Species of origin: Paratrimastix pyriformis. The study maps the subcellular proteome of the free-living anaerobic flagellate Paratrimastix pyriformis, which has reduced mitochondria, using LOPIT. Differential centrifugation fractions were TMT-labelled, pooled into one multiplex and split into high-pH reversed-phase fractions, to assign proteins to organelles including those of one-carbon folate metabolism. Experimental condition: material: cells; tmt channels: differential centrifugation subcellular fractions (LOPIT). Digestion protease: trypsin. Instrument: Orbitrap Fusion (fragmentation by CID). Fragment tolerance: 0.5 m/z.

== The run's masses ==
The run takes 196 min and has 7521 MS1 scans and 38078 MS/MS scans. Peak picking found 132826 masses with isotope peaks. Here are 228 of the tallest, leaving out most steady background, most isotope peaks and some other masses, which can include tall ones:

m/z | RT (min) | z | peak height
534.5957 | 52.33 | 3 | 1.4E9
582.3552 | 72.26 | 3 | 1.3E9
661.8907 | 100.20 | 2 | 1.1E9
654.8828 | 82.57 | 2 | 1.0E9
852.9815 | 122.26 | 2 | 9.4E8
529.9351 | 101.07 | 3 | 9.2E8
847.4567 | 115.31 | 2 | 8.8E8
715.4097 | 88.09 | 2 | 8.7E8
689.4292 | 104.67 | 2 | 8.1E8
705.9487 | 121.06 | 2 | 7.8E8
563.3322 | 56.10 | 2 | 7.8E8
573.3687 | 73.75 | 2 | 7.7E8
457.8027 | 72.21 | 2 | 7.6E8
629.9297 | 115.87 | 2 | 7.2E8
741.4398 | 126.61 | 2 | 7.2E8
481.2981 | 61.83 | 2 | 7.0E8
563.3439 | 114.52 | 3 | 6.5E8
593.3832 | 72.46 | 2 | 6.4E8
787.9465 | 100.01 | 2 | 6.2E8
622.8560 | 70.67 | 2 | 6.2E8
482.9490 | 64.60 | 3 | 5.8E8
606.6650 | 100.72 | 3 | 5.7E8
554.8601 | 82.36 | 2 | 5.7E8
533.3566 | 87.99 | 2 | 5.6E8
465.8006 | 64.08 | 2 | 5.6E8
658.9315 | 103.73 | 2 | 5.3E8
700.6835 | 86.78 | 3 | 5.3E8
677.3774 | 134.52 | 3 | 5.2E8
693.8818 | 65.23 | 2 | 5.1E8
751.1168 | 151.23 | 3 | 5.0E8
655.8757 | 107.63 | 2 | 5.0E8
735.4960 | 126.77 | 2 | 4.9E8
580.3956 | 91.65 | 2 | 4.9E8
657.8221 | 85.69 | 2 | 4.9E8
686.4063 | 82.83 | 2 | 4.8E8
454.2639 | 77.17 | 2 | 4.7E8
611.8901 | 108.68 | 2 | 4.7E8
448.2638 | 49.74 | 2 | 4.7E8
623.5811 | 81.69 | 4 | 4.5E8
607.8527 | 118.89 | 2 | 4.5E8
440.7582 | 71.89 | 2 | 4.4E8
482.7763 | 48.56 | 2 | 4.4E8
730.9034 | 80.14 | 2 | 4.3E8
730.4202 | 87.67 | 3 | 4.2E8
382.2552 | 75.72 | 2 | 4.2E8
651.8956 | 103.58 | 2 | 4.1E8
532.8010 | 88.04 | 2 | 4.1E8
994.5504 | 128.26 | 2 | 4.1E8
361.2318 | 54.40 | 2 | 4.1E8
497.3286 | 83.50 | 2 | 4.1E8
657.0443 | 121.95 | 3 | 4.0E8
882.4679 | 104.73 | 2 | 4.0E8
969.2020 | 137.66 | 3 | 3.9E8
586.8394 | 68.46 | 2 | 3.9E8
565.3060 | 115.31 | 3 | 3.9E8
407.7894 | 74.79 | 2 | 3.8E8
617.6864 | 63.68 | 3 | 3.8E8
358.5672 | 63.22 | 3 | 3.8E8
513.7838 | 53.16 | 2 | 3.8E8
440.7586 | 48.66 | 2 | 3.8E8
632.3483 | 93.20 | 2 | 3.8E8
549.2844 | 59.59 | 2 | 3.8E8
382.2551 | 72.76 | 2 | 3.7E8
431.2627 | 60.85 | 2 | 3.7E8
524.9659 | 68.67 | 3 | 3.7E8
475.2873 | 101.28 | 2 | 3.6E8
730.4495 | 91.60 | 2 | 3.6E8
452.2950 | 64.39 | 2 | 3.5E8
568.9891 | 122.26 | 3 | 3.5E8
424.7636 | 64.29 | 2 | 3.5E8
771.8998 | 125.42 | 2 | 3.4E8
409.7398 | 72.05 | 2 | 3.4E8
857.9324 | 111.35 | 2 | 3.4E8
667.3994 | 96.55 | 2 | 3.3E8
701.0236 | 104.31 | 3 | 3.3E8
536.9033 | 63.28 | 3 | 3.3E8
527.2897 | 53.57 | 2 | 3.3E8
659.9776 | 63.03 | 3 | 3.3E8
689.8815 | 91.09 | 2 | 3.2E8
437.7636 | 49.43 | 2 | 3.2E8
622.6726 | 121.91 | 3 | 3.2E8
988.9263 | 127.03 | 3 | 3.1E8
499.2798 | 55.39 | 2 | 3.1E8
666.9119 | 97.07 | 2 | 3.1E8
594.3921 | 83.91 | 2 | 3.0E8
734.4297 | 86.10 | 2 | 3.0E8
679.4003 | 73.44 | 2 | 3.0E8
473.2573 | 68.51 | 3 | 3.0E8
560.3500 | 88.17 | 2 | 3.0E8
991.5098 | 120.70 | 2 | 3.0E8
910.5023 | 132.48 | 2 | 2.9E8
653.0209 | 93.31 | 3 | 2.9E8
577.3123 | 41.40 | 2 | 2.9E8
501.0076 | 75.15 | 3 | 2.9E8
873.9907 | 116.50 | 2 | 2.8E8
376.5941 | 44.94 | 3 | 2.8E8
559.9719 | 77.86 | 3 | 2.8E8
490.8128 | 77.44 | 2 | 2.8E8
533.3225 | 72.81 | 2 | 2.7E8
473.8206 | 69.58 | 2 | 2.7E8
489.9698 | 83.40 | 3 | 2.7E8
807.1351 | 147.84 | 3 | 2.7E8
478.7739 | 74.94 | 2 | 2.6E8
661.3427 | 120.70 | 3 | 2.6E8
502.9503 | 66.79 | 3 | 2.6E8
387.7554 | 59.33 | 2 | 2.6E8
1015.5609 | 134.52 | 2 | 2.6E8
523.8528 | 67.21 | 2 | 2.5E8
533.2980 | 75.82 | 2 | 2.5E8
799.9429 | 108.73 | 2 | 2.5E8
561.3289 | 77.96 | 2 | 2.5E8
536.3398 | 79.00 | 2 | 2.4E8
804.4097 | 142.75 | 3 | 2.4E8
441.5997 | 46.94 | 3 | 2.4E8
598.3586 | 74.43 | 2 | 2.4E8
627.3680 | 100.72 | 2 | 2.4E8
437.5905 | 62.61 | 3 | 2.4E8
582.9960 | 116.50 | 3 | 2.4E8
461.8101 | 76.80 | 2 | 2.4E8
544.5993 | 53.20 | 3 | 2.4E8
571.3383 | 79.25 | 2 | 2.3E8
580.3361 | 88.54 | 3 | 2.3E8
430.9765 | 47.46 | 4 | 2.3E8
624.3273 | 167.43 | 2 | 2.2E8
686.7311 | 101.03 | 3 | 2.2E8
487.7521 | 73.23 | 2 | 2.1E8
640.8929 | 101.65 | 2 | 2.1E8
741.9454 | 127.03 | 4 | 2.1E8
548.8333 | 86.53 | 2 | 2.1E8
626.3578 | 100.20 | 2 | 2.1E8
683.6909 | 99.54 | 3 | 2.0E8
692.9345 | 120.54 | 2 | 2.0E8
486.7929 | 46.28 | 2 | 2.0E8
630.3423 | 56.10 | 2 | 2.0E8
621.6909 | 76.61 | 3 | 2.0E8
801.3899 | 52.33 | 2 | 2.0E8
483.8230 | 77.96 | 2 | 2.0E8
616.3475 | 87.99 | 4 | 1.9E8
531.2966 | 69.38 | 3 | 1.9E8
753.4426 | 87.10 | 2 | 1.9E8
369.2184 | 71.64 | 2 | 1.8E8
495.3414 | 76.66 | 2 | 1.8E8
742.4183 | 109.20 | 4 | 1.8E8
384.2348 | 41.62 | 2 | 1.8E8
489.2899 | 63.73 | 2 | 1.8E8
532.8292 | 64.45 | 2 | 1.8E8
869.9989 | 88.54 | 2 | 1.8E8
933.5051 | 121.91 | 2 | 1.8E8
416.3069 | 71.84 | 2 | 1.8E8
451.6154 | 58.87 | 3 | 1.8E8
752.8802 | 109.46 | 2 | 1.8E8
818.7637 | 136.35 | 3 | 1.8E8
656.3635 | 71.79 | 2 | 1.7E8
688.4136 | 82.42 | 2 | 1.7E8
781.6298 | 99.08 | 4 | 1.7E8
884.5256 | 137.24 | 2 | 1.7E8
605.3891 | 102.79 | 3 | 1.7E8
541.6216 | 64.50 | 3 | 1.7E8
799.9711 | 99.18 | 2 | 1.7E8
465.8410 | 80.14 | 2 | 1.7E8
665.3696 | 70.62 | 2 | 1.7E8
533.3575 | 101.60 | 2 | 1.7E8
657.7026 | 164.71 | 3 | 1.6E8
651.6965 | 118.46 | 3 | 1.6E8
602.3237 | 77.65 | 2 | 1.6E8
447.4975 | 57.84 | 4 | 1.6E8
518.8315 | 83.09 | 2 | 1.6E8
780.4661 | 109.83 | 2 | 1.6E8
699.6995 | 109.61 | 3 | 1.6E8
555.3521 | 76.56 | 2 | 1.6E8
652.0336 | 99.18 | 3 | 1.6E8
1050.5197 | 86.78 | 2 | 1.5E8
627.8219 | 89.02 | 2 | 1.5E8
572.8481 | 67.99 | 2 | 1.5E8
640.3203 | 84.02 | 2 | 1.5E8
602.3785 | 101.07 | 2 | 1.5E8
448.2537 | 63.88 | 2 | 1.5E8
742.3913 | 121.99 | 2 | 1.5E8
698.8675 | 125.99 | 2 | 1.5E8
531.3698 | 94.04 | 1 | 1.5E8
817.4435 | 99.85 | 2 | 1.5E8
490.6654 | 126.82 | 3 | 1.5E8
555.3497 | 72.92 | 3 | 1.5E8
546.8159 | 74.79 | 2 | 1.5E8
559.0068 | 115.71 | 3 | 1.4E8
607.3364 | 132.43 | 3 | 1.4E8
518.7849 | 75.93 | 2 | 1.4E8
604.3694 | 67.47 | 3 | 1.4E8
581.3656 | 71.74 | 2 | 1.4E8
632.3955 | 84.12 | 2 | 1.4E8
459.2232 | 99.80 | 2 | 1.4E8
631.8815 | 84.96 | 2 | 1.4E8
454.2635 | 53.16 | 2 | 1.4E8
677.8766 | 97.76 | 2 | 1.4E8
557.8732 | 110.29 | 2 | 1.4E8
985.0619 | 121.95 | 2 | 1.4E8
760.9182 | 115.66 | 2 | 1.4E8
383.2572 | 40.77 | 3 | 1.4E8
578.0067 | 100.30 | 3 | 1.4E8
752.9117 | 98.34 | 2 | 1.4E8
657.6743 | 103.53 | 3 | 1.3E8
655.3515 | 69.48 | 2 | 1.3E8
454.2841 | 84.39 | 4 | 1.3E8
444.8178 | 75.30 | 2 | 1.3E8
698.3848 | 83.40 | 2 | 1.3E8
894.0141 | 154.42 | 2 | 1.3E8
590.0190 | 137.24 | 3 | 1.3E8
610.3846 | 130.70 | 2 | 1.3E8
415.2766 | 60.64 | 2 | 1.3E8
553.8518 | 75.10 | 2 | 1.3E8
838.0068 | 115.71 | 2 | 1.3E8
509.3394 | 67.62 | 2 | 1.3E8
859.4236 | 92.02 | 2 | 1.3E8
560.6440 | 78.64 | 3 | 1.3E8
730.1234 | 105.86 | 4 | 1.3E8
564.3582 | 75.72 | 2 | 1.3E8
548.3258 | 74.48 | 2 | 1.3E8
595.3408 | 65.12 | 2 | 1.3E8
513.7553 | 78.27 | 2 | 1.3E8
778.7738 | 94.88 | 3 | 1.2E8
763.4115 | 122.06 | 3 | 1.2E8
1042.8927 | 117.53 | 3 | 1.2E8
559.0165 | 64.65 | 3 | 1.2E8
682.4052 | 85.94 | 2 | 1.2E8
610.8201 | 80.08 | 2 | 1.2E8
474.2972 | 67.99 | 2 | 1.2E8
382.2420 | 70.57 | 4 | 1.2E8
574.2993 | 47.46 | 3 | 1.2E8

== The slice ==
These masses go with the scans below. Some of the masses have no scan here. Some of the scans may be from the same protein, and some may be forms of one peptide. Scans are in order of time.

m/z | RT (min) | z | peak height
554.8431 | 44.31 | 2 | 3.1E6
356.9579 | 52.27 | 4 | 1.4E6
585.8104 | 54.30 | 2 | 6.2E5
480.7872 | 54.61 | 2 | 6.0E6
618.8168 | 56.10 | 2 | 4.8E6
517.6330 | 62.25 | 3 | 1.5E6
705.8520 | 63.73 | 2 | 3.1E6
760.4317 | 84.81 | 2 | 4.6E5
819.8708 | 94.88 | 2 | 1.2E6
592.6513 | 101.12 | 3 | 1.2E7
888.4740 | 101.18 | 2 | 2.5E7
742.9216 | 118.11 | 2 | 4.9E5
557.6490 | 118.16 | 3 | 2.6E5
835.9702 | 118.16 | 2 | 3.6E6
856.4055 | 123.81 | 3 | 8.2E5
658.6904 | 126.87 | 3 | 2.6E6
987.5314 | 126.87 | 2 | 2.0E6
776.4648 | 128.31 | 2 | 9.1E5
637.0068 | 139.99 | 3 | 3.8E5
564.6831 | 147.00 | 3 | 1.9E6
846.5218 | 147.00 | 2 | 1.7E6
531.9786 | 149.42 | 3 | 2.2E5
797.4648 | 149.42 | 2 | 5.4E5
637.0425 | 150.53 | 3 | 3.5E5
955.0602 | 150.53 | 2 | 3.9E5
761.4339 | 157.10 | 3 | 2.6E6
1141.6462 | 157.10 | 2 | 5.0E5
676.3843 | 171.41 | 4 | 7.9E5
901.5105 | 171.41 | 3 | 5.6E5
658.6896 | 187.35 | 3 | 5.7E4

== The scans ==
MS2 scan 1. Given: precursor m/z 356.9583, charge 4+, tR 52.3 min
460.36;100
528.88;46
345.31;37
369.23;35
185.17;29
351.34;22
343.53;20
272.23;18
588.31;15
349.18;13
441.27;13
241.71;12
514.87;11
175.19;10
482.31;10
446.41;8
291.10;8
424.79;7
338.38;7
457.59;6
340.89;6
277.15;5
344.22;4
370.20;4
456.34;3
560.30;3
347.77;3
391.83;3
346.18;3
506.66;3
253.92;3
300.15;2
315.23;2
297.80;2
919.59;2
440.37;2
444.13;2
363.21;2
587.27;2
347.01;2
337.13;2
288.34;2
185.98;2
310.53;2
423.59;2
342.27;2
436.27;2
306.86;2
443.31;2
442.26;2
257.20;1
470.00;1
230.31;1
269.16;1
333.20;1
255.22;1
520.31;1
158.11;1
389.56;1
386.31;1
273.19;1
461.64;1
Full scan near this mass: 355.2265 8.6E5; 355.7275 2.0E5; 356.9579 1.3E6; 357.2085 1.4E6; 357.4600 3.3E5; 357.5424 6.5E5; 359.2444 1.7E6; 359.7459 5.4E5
Best hit: (tmt)-RPAFFAHPPR
Assignment confidence: 99%
Protein: NADH-dependent butanol dehydrogenase A (PAPYR_276, A0ABQ8UVA6)
Peak labels:
mz,ion
175.19,y1
185.17,y3^2+
253.92,y4^2+
272.23,y2
351.34,b4^2+ or y3-18
369.23,y3
370.20,y3 13C
424.79,b5^2+
460.36,b6^2+
528.88,b7^2+
560.30,y5-17
919.59,b6

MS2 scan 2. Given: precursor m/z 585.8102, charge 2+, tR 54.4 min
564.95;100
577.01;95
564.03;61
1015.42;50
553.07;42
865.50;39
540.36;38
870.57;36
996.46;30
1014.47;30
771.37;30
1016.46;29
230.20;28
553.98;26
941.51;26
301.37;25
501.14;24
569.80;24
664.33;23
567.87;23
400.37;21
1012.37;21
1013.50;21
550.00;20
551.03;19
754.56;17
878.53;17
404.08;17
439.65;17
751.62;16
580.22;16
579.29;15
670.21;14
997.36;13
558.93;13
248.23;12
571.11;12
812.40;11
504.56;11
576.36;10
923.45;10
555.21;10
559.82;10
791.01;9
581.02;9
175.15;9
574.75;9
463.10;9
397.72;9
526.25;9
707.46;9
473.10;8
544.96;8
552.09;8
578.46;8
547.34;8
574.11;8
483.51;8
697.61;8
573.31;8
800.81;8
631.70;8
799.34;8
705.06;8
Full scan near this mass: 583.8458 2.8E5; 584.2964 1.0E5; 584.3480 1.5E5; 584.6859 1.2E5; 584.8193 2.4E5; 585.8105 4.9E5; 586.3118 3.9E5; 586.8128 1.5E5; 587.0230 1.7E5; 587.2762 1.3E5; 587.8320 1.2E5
Best hit: (tmt)-AVTYSNMR
Assignment confidence: 99%
Protein: Archease domain-containing protein (PAPYR_1061, A0ABQ8UVE3)
Peak labels:
mz,ion
175.15,y1
301.37,b1
400.37,b2
577.01,prec-18^2+
664.33,b4
670.21,y5
751.62,b5
771.37,y6
865.50,b6
870.57,y7
996.46,b7
997.36,b7 13C

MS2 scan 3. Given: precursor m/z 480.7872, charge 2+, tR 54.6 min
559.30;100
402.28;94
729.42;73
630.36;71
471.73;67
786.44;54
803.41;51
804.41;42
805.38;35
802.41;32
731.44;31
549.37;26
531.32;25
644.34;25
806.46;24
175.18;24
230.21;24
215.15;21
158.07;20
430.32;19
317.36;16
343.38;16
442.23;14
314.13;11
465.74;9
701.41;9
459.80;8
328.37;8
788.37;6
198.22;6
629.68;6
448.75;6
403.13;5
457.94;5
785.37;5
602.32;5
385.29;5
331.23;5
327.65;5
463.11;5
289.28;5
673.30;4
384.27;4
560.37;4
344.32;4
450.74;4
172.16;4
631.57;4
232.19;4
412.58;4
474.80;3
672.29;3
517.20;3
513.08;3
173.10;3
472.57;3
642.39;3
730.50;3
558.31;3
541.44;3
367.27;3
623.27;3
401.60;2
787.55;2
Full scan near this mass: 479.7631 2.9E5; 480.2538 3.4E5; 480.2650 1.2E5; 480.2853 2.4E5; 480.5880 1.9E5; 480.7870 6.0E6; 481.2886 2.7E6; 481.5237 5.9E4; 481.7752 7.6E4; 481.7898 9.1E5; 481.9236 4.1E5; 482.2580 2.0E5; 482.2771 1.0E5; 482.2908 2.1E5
Best hit: (tmt)-SLEAVGR
Assignment confidence: 55%
Competing matches: (tmt)-SIEAVGR (40%)
Protein: Heat shock 70 kDa protein (PAPYR_5840, A0ABQ8UL59)
Peak labels, taking the likeliest candidate:
mz,ion
158.07,y1-17
175.18,y1
215.15,y2-17
232.19,y2
289.28,a1
317.36,b1
331.23,y3
384.27,y4-18
385.29,y4-17
402.28,y4
403.13,y4 13C
430.32,b2
471.73,prec-18^2+
531.32,y5 or a3
541.44,b3-18
559.30,b3
560.37,b3 13C
630.36,b4
644.34,y6
701.41,a5
729.42,b5
730.50,b5 13C
786.44,b6
787.55,b6 13C

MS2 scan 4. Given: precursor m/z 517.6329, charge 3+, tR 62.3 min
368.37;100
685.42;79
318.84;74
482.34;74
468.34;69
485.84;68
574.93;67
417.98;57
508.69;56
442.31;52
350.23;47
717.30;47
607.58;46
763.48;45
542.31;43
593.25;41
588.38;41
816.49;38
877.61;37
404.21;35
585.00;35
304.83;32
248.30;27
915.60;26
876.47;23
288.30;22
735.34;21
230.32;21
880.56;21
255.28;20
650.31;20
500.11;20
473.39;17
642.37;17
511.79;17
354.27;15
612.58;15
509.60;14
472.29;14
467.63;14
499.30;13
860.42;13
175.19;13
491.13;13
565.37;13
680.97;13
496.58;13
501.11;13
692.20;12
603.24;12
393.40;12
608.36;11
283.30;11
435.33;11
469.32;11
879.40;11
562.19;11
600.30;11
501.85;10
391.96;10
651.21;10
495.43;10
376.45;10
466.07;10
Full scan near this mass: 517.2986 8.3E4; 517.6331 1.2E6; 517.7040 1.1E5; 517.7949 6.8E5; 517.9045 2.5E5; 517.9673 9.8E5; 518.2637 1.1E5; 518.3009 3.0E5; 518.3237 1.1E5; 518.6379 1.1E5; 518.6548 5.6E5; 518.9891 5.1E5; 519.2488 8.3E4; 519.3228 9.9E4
Best hit: (tmt)-THPAVVEAITQR
Assignment confidence: 90%
Protein: Uncharacterized protein (PAPYR_5674, A0ABQ8UP38)
Peak labels:
mz,ion
175.19,y1
283.30,b3^2+
318.84,b4^2+
368.37,b5^2+
404.21,y3
417.98,b6^2+
468.34,b2
469.32,b2 13C
473.39,b7-18^2+
482.34,b7^2+
499.30,y4-18
511.79,prec-18^3+
542.31,y10^2+
565.37,b3
588.38,y5
717.30,y6
816.49,y7
915.60,y8

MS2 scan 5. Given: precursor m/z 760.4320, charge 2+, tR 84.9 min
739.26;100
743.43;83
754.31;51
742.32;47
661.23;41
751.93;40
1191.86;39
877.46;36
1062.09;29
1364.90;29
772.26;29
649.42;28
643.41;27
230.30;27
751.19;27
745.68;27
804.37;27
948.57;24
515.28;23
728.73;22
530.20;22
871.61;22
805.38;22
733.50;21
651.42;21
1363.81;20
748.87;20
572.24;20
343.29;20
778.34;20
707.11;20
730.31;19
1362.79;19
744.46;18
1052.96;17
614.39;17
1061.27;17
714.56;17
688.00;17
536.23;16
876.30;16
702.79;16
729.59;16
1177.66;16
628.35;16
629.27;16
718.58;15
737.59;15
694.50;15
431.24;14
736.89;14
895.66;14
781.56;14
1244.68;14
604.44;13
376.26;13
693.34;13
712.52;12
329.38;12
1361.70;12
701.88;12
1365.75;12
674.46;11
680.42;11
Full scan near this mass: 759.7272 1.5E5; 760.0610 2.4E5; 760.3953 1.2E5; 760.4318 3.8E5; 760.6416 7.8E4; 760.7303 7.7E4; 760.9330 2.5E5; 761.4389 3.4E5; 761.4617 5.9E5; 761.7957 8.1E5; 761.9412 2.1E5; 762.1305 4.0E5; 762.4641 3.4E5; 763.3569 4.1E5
Best hit: (tmt)-VNEAVQ(deam)IC(cam)K(tmt)
Assignment confidence: 99%
Protein: NADH-dependent butanol dehydrogenase A (PAPYR_276, A0ABQ8UVA6)
Peak labels:
mz,ion
329.38,b1
376.26,y1
536.23,y2
572.24,b3
643.41,b4
649.42,y3
742.32,b5
778.34,y4
871.61,b6
877.46,y5
948.57,y6
1191.86,y8

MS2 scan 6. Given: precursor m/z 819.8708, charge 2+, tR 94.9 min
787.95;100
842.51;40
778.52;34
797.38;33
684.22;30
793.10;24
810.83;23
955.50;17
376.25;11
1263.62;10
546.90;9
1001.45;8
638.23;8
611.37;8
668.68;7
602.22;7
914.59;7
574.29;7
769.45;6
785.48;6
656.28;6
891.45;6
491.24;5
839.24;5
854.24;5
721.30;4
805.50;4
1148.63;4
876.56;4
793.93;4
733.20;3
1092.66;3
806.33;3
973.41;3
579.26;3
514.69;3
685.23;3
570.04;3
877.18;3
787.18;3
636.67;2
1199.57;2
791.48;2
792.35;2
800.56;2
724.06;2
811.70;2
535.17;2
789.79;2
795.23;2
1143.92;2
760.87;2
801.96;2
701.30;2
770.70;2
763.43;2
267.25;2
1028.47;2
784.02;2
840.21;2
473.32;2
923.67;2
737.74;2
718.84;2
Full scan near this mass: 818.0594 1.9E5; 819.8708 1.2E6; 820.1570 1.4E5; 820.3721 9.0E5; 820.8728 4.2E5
Best hit: (ac)-MEDEHLGFM(ox)DK(tmt)
Assignment confidence: 99%
Protein: BAR domain (PAPYR_4423, A0ABQ8UKC2)
Peak labels:
mz,ion
376.25,y1
491.24,y2
546.90,y7^2+ or b4
611.37,y8^2+
638.23,y3
656.28,a5
684.22,b5
685.23,b5 13C
785.48,y4
797.38,b6
810.83,prec-18^2+
842.51,y5
854.24,b7
955.50,y6
973.41,a8
1001.45,b8
1092.66,y7
1263.62,b10

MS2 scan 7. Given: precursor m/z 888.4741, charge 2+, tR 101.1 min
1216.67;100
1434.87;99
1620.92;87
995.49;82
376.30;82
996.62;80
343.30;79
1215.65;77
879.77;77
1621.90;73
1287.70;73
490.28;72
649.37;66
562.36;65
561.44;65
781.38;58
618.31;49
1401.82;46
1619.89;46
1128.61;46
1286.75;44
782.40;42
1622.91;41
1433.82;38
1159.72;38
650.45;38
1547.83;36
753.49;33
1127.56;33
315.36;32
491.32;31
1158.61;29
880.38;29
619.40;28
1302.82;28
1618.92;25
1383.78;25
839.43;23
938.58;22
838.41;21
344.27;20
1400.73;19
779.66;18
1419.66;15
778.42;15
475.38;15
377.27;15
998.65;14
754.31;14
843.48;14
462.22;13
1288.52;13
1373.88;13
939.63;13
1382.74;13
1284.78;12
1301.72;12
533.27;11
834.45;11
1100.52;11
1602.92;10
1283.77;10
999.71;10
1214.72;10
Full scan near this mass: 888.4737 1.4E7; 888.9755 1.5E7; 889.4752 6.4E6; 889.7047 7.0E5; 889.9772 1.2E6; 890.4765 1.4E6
Best hit: (tmt)-LFAGYGC(cam)ESSVK(tmt)
Assignment confidence: 99%
Protein: NADH-dependent butanol dehydrogenase A (PAPYR_276, A0ABQ8UVA6)
Peak labels:
mz,ion
315.36,a1
343.30,b1
376.30,y1
377.27,y1 13C
462.22,a2
475.38,y2
490.28,b2
491.32,b2 13C
533.27,a3
561.44,b3
562.36,y3
618.31,b4
649.37,y4
753.49,a5
778.42,y5
781.38,b5
838.41,b6
879.77,prec-18^2+
938.58,y6
939.63,y6 13C
995.49,y7
998.65,b7
999.71,b7 13C
1127.56,b8
1158.61,y8
1214.72,b9
1215.65,y9
1286.75,y10
1301.72,b10
1382.74,b11-18
1400.73,b11
1433.82,y11

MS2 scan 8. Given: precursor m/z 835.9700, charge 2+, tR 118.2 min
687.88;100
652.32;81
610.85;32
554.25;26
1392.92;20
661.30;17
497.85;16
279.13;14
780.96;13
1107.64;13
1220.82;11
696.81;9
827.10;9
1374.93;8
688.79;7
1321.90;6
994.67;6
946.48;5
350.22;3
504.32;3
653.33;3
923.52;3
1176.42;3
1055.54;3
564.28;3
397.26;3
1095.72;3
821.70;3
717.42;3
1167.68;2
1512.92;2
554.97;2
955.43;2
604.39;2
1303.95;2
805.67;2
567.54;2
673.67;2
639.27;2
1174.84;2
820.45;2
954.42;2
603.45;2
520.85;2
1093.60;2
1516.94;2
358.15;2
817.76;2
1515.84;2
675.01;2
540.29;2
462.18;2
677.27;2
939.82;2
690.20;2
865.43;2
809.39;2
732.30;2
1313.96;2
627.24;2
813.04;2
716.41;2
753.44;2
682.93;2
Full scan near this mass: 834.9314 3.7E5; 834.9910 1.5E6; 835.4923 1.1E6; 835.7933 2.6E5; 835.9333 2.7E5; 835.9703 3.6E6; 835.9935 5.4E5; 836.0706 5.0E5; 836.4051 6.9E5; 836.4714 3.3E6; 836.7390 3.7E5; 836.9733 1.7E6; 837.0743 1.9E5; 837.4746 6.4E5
Best hit: (tmt)-VTHGEGLAILTAPY
Assignment confidence: 99%
Protein: NADH-dependent butanol dehydrogenase A (PAPYR_276, A0ABQ8UVA6)
Peak labels:
mz,ion
279.13,y2
350.22,y3
497.85,b8^2+
554.25,b9^2+
564.28,y5
567.54,b3
610.85,b10^2+
661.30,b11^2+
687.88,b12-18^2+
696.81,b12^2+
827.10,prec-18^2+
923.52,b7
994.67,b8
1107.64,b9
1220.82,b10
1303.95,b11-18
1321.90,b11
1374.93,b12-18
1392.92,b12

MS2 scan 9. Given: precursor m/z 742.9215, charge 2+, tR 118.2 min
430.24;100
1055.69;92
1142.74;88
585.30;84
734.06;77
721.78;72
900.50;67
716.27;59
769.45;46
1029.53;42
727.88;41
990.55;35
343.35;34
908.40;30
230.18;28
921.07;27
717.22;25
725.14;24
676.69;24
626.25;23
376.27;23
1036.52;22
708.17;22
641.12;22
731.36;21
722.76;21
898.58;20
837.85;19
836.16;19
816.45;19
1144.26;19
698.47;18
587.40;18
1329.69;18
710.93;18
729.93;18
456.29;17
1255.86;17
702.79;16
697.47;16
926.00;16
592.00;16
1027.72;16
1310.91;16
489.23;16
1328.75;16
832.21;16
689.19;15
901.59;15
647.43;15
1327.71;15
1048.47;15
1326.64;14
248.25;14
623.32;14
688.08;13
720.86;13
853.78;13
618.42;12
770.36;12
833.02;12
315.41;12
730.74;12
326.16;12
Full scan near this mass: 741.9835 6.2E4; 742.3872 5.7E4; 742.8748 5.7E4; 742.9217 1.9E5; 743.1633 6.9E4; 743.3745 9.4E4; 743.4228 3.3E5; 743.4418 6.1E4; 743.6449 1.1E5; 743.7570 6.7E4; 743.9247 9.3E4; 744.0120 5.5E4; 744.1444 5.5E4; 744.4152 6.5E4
Best hit: (tmt)-LLEMPLESPAR
Assignment confidence: 99%
Protein: Nucleic acid-binding (PAPYR_6098, A0ABQ8UIN3)
Peak labels:
mz,ion
315.41,a1
326.16,y3-17
343.35,b1 or y3
430.24,y4
456.29,b2
585.30,b3
698.47,b4-18
716.27,b4
717.22,b4 13C
734.06,prec-18^2+
769.45,y7
770.36,y7 13C
900.50,y8
901.59,y8 13C
1029.53,y9
1055.69,b7
1142.74,y10 or b8
1310.91,b10

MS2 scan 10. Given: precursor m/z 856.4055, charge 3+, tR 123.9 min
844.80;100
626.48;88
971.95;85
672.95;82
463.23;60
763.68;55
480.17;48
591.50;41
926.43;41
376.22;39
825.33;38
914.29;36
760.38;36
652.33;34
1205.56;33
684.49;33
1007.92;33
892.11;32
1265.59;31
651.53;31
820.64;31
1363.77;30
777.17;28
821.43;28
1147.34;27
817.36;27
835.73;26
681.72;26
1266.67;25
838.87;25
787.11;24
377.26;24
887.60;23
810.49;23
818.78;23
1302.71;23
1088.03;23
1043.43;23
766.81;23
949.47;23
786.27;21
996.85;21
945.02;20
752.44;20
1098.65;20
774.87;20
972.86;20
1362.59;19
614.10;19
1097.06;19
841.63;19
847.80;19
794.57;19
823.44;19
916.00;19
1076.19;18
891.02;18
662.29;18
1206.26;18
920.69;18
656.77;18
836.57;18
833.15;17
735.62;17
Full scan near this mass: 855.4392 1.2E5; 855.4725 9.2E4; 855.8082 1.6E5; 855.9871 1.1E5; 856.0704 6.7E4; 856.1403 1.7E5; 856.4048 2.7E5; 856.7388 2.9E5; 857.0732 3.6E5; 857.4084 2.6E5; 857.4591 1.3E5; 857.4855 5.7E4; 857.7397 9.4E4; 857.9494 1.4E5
Best hit: (tmt)-EFMDAQFTYYQQC(cam)YSK(tmt)
Assignment confidence: 99%
Protein: BAR domain (PAPYR_4423, A0ABQ8UKC2)
Peak labels:
mz,ion
376.22,y1
463.23,y2
591.50,b8-18^2+
626.48,y3
672.95,b9-18^2+
681.72,b9^2+
735.62,y9^2+
752.44,b4
763.68,b10^2+
786.27,y4
823.44,b5
914.29,y5
1205.56,y7
1362.59,b9

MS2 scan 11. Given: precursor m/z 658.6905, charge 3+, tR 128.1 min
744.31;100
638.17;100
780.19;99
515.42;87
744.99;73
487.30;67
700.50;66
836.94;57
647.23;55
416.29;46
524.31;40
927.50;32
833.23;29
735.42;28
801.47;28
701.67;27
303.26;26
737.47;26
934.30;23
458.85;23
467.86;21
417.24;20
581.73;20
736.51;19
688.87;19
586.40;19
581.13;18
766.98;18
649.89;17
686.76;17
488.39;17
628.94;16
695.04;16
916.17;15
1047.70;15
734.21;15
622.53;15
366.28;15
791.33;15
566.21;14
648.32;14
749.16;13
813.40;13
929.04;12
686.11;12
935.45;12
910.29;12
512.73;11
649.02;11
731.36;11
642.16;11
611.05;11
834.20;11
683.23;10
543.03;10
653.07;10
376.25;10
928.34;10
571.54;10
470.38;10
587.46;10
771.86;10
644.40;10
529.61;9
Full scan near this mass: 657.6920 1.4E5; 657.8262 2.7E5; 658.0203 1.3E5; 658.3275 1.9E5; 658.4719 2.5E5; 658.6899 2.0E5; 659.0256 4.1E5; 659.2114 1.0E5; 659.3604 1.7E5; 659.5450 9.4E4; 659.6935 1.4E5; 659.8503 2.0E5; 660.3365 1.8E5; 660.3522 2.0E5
Best hit: (tmt)-MEEDVTLNLNVALQR
Assignment confidence: 99%
Protein: NADH-dependent butanol dehydrogenase A (PAPYR_276, A0ABQ8UVA6)
Peak labels:
mz,ion
303.26,y2
416.29,y3
487.30,y4
488.39,y4 13C
515.42,b7-18^2+
524.31,b7^2+
571.54,y10^2+
586.40,y5
638.17,b9^2+
695.04,b10^2+
700.50,y6
701.67,y6 13C
744.31,b11^2+
780.19,b12^2+
813.40,y7
836.94,b13^2+
927.50,y8
928.34,y8 13C
934.30,b6
935.45,b6 13C
1047.70,b7

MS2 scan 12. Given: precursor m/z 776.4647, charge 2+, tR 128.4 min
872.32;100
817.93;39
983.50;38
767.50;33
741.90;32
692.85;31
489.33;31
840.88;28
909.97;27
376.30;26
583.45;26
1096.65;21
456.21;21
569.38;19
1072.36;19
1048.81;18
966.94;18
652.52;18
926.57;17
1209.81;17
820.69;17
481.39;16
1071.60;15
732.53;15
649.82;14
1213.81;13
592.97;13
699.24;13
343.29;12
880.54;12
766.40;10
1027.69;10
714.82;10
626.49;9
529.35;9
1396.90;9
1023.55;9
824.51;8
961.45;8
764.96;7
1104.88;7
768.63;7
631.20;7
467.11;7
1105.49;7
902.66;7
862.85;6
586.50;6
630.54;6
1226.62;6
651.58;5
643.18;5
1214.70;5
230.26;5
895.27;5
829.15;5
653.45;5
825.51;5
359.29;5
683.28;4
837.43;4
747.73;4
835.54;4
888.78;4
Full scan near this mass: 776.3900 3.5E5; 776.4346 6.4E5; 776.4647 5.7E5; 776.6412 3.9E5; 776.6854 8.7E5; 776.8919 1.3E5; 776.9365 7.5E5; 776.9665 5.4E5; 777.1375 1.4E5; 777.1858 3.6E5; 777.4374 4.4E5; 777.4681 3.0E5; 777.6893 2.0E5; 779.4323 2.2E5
Best hit: (tmt)-LLLGPNWPASVR
Assignment confidence: 95%
Protein: Uncharacterized protein (PAPYR_205, A0ABQ8V1M0)
Peak labels:
mz,ion
343.29,b1
456.21,b2
529.35,y5
569.38,b3
626.49,b4
767.50,prec-18^2+
837.43,b6
926.57,y8
983.50,y9
1023.55,b7
1096.65,y10
1209.81,y11

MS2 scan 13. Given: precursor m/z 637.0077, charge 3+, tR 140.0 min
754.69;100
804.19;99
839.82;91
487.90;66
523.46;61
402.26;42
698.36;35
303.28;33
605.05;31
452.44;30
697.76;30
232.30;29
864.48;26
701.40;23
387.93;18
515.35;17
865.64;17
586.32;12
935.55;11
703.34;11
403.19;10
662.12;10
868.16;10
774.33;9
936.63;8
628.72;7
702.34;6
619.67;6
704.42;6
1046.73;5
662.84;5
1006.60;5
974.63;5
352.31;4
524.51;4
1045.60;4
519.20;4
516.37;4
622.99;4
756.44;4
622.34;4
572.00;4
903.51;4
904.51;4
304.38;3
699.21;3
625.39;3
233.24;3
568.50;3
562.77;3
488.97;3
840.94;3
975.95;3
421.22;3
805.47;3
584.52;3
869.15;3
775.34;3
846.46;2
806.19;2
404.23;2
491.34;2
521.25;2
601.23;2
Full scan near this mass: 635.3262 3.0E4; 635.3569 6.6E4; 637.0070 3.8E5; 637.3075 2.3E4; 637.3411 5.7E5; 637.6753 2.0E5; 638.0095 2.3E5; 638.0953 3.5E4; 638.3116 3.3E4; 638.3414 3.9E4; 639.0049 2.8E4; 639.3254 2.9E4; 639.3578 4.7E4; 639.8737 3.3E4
Best hit: no confident match

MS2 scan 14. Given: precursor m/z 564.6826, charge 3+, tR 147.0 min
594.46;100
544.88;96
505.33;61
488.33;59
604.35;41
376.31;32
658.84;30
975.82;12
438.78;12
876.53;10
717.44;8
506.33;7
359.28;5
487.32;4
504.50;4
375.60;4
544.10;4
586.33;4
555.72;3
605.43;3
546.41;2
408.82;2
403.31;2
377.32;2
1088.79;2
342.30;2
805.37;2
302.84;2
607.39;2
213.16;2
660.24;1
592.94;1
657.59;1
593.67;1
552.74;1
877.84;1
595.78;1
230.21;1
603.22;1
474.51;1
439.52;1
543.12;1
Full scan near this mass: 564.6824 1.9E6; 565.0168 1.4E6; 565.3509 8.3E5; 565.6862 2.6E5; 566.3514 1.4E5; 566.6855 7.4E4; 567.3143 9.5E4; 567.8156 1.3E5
Best hit: (tmt)-YVDVVAVLVEK(tmt)
Assignment confidence: 99%
Protein: Heat shock 70 kDa protein (PAPYR_5840, A0ABQ8UL59)
Peak labels:
mz,ion
376.31,y1
377.32,y1 13C
403.31,b5^2+
408.82,y5^2+
438.78,b6^2+
487.32,y2-18
488.33,b7^2+
505.33,y2
506.33,y2 13C
544.88,b8^2+
586.33,y3-18
594.46,b9^2+
604.35,y3
605.43,y3 13C
658.84,b10^2+
717.44,y4
876.53,b6
975.82,b7
1088.79,b8

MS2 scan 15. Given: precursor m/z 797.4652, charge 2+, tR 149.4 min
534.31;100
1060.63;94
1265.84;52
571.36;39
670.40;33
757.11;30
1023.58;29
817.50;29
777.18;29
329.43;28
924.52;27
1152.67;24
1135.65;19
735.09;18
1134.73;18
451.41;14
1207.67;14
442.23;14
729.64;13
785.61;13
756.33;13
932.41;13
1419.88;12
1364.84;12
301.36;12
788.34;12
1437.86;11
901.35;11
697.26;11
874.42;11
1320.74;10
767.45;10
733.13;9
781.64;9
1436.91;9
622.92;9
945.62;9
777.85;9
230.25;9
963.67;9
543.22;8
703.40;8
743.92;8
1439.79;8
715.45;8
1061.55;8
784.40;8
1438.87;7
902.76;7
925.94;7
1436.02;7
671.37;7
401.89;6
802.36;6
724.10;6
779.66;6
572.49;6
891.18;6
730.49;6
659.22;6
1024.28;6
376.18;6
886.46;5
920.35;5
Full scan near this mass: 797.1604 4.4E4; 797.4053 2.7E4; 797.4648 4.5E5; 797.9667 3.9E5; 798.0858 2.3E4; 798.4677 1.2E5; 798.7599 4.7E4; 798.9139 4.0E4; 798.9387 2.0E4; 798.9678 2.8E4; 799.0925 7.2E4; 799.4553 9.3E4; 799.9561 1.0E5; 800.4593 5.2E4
Best hit: (tmt)-VIEVFGADFIVR
Assignment confidence: 99%
Protein: Uncharacterized protein (PAPYR_205, A0ABQ8V1M0)
Peak labels:
mz,ion
301.36,a1
442.23,b2
534.31,y4
571.36,b3
572.49,b3 13C
670.40,b4
671.37,b4 13C
703.40,y6-17
788.34,prec-18^2+
817.50,b5
874.42,b6
924.52,y8
945.62,b7
1023.58,y9
1060.63,b8
1061.55,b8 13C
1135.65,y10-17
1152.67,y10
1207.67,b9
1265.84,y11
1320.74,b10
1419.88,b11

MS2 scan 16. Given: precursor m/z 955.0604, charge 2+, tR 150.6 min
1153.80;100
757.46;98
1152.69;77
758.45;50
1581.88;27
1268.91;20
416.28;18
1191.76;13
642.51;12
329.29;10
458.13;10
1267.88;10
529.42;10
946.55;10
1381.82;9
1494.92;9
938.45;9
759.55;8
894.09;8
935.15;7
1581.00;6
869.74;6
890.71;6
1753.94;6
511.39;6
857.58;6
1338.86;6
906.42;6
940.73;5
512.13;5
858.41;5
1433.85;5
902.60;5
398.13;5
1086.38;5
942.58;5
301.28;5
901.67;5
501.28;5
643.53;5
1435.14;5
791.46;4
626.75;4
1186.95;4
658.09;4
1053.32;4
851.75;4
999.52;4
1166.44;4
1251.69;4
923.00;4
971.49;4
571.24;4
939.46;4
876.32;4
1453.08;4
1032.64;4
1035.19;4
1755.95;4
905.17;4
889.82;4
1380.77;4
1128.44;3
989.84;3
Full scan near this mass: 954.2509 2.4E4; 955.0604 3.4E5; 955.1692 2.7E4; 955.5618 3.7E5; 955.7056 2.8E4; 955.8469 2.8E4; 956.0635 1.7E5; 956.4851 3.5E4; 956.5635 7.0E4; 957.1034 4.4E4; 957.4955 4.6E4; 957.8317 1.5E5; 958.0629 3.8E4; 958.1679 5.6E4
Best hit: (tmt)-VSIIDPVVQASLPWR
Assignment confidence: 99%
Protein: NADH-dependent butanol dehydrogenase A (PAPYR_276, A0ABQ8UVA6)
Peak labels:
mz,ion
301.28,a1
329.29,b1
416.28,b2
458.13,y3
511.39,b3-18
529.42,b3
571.24,y4
642.51,b4
643.53,b4 13C
757.46,b5
758.45,b5 13C
857.58,y7
1152.69,y10
1251.69,b10
1267.88,y11
1338.86,b11
1380.77,y12
1433.85,b12-18
1581.00,y14

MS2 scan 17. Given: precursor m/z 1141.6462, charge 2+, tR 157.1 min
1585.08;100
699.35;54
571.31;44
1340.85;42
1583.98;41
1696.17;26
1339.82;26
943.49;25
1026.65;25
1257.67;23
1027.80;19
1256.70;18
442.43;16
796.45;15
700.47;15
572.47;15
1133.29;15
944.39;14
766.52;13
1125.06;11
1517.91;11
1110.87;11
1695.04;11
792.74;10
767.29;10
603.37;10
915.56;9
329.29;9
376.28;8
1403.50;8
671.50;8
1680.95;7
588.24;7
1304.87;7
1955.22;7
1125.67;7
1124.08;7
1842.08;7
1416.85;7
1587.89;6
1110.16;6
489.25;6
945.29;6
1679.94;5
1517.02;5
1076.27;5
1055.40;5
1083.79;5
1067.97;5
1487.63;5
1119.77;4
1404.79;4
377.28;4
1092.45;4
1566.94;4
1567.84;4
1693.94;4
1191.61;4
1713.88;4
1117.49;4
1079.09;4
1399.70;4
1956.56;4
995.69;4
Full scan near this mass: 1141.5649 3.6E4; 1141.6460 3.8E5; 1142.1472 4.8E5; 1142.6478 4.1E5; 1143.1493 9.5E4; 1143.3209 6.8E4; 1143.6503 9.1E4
Best hit: (tmt)-VIEQPFPTDFIYNLK(tmt)
Assignment confidence: 99%
Protein: Enolase superfamily member (PAPYR_2674, A0ABQ8UQX0)
Peak labels:
mz,ion
329.29,b1
376.28,y1
442.43,b2
489.25,y2
571.31,b3
572.47,b3 13C
603.37,y3
671.50,a4
699.35,b4
700.47,b4 13C
766.52,y4
792.74,y11^2+
796.45,b5
915.56,a6
943.49,b6
944.39,b6 13C
1026.65,y6
1027.80,y6 13C
1256.70,b9
1339.82,y9
1517.02,b11
1566.94,y11-17
1567.84,y11-17 13C
1583.98,y11
1679.94,b12
1693.94,y12-18
1695.04,y12-17

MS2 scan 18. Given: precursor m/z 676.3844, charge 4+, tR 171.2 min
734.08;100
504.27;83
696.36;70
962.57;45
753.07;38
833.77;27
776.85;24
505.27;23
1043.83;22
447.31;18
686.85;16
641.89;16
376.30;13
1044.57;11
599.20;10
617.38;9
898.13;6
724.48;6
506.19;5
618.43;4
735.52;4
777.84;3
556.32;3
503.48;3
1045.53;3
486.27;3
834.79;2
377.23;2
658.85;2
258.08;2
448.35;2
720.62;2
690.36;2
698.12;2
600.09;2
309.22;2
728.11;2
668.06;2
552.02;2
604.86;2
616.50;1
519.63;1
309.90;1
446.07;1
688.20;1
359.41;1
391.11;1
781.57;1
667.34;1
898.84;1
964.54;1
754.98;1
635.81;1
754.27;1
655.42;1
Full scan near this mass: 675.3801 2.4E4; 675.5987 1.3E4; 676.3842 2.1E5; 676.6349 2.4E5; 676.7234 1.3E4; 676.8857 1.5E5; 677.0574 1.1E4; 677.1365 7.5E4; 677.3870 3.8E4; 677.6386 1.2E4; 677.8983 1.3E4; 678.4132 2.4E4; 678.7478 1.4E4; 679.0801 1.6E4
Best hit: (tmt)-QTVAGSIDTISHLLEQYIGAK(tmt)
Assignment confidence: 99%
Protein: NADH-dependent butanol dehydrogenase A (PAPYR_276, A0ABQ8UVA6)
Peak labels:
mz,ion
376.30,y1
377.23,y1 13C
447.31,y2
448.35,y2 13C
486.27,y3-18
504.27,y3
505.27,y3 13C
617.38,y4
618.43,y4 13C
720.62,b12^2+
735.52,y11-18^2+
776.85,b13^2+
833.77,b14^2+
898.13,b15^2+
1043.83,b17^2+

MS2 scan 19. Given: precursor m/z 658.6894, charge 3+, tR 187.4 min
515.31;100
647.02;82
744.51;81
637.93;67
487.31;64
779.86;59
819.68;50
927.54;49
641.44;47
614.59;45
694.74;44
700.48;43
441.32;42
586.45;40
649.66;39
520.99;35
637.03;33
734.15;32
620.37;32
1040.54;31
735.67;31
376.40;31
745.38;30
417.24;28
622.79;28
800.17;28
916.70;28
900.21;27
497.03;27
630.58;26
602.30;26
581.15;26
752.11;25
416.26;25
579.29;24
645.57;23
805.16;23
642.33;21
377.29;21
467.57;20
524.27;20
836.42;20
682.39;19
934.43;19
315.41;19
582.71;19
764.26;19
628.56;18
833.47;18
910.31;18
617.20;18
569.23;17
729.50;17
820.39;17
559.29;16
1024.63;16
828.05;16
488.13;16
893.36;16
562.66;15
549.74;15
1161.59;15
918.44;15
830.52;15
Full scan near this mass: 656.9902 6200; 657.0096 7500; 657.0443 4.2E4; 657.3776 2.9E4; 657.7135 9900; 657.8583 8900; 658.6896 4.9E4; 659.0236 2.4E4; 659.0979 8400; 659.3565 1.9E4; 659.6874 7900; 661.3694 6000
Same precursor as scan 11, but 59 min later. The peaks in common include that scan's b10^2+, b11^2+, b12^2+, y3, y4, y5, y6 and y8.
Best hit: (tmt)-MEEDVTLNLNVALQR
Assignment confidence: 99%
Protein: NADH-dependent butanol dehydrogenase A (PAPYR_276, A0ABQ8UVA6)
Peak labels:
mz,ion
416.26,y3
487.31,y4
488.13,y4 13C
515.31,b7-18^2+
520.99,y9^2+
524.27,b7^2+
581.15,b8^2+
586.45,y5
637.93,b9^2+
682.39,y6-18
694.74,b10^2+
700.48,y6
734.15,b4 or y13-18^2+
735.67,b11-18^2+
744.51,b11^2+
779.86,b12^2+
833.47,b5
836.42,b13^2+
927.54,y8
934.43,b6
1040.54,y9
1161.59,b8

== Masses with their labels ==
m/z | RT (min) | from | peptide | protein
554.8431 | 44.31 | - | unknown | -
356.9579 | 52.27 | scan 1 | (tmt)-RPAFFAHPPR | NADH-dependent butanol dehydrogenase A (A0ABQ8UVA6)
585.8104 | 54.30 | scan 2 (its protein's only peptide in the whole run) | (tmt)-AVTYSNMR | Archease domain-containing protein (A0ABQ8UVE3) (rests on one peptide)
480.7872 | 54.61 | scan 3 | (tmt)-SLEAVGR (I or L uncertain) | Heat shock 70 kDa protein (A0ABQ8UL59)
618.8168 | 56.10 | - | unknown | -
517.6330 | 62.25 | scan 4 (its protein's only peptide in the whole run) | (tmt)-THPAVVEAITQR | Uncharacterized protein (A0ABQ8UP38) (rests on one peptide)
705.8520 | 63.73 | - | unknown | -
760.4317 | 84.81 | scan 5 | (tmt)-VNEAVQ(deam)IC(cam)K(tmt) | NADH-dependent butanol dehydrogenase A (A0ABQ8UVA6)
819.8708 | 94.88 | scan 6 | (ac)-MEDEHLGFM(ox)DK(tmt) | BAR domain (A0ABQ8UKC2)
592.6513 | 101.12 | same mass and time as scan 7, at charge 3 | (tmt)-LFAGYGC(cam)ESSVK(tmt) | NADH-dependent butanol dehydrogenase A (A0ABQ8UVA6)
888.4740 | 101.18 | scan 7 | (tmt)-LFAGYGC(cam)ESSVK(tmt) | NADH-dependent butanol dehydrogenase A (A0ABQ8UVA6)
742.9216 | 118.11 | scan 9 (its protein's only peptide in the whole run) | (tmt)-LLEMPLESPAR | Nucleic acid-binding (A0ABQ8UIN3) (rests on one peptide)
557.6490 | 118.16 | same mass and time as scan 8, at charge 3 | (tmt)-VTHGEGLAILTAPY | NADH-dependent butanol dehydrogenase A (A0ABQ8UVA6)
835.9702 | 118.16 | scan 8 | (tmt)-VTHGEGLAILTAPY | NADH-dependent butanol dehydrogenase A (A0ABQ8UVA6)
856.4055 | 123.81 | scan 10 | (tmt)-EFMDAQFTYYQQC(cam)YSK(tmt) | BAR domain (A0ABQ8UKC2)
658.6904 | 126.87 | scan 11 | (tmt)-MEEDVTLNLNVALQR | NADH-dependent butanol dehydrogenase A (A0ABQ8UVA6)
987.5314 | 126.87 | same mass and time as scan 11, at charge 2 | (tmt)-MEEDVTLNLNVALQR | NADH-dependent butanol dehydrogenase A (A0ABQ8UVA6)
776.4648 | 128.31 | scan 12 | (tmt)-LLLGPNWPASVR | Uncharacterized protein (A0ABQ8V1M0)
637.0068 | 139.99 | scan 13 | unknown | -
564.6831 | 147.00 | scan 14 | (tmt)-YVDVVAVLVEK(tmt) | Heat shock 70 kDa protein (A0ABQ8UL59)
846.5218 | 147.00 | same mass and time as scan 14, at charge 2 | (tmt)-YVDVVAVLVEK(tmt) | Heat shock 70 kDa protein (A0ABQ8UL59)
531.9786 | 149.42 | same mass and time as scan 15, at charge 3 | (tmt)-VIEVFGADFIVR | Uncharacterized protein (A0ABQ8V1M0)
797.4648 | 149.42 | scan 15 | (tmt)-VIEVFGADFIVR | Uncharacterized protein (A0ABQ8V1M0)
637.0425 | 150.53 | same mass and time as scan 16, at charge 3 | (tmt)-VSIIDPVVQASLPWR | NADH-dependent butanol dehydrogenase A (A0ABQ8UVA6)
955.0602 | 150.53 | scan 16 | (tmt)-VSIIDPVVQASLPWR | NADH-dependent butanol dehydrogenase A (A0ABQ8UVA6)
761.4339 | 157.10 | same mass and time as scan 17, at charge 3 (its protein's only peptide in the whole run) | (tmt)-VIEQPFPTDFIYNLK(tmt) | Enolase superfamily member (A0ABQ8UQX0) (rests on one peptide)
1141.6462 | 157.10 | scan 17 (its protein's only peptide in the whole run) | (tmt)-VIEQPFPTDFIYNLK(tmt) | Enolase superfamily member (A0ABQ8UQX0) (rests on one peptide)
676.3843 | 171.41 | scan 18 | (tmt)-QTVAGSIDTISHLLEQYIGAK(tmt) | NADH-dependent butanol dehydrogenase A (A0ABQ8UVA6)
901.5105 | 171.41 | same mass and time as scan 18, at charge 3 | (tmt)-QTVAGSIDTISHLLEQYIGAK(tmt) | NADH-dependent butanol dehydrogenase A (A0ABQ8UVA6)
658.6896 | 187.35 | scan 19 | (tmt)-MEEDVTLNLNVALQR | NADH-dependent butanol dehydrogenase A (A0ABQ8UVA6)

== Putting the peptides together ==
- Scans 1, 5, 7, 8, 11, 16, 18 and 19: 7 peptides of NADH-dependent butanol dehydrogenase A (PAPYR_276, A0ABQ8UVA6). These scans cover residues 79-87, 164-224, 282-295 and 358-369 of its 824 residues.
- Scans 3 and 14: 2 peptides of Heat shock 70 kDa protein (PAPYR_5840, A0ABQ8UL59). These scans cover residues 127-133 and 488-498 of its 593 residues.
- Scans 6 and 10: 2 peptides of BAR domain (PAPYR_4423, A0ABQ8UKC2). These scans cover residues 1-11 and 213-228 of its 265 residues.
- Scans 12 and 15: 2 peptides of Uncharacterized protein (PAPYR_205, A0ABQ8V1M0). These scans cover residues 296-307 and 1413-1424 of its 5177 residues.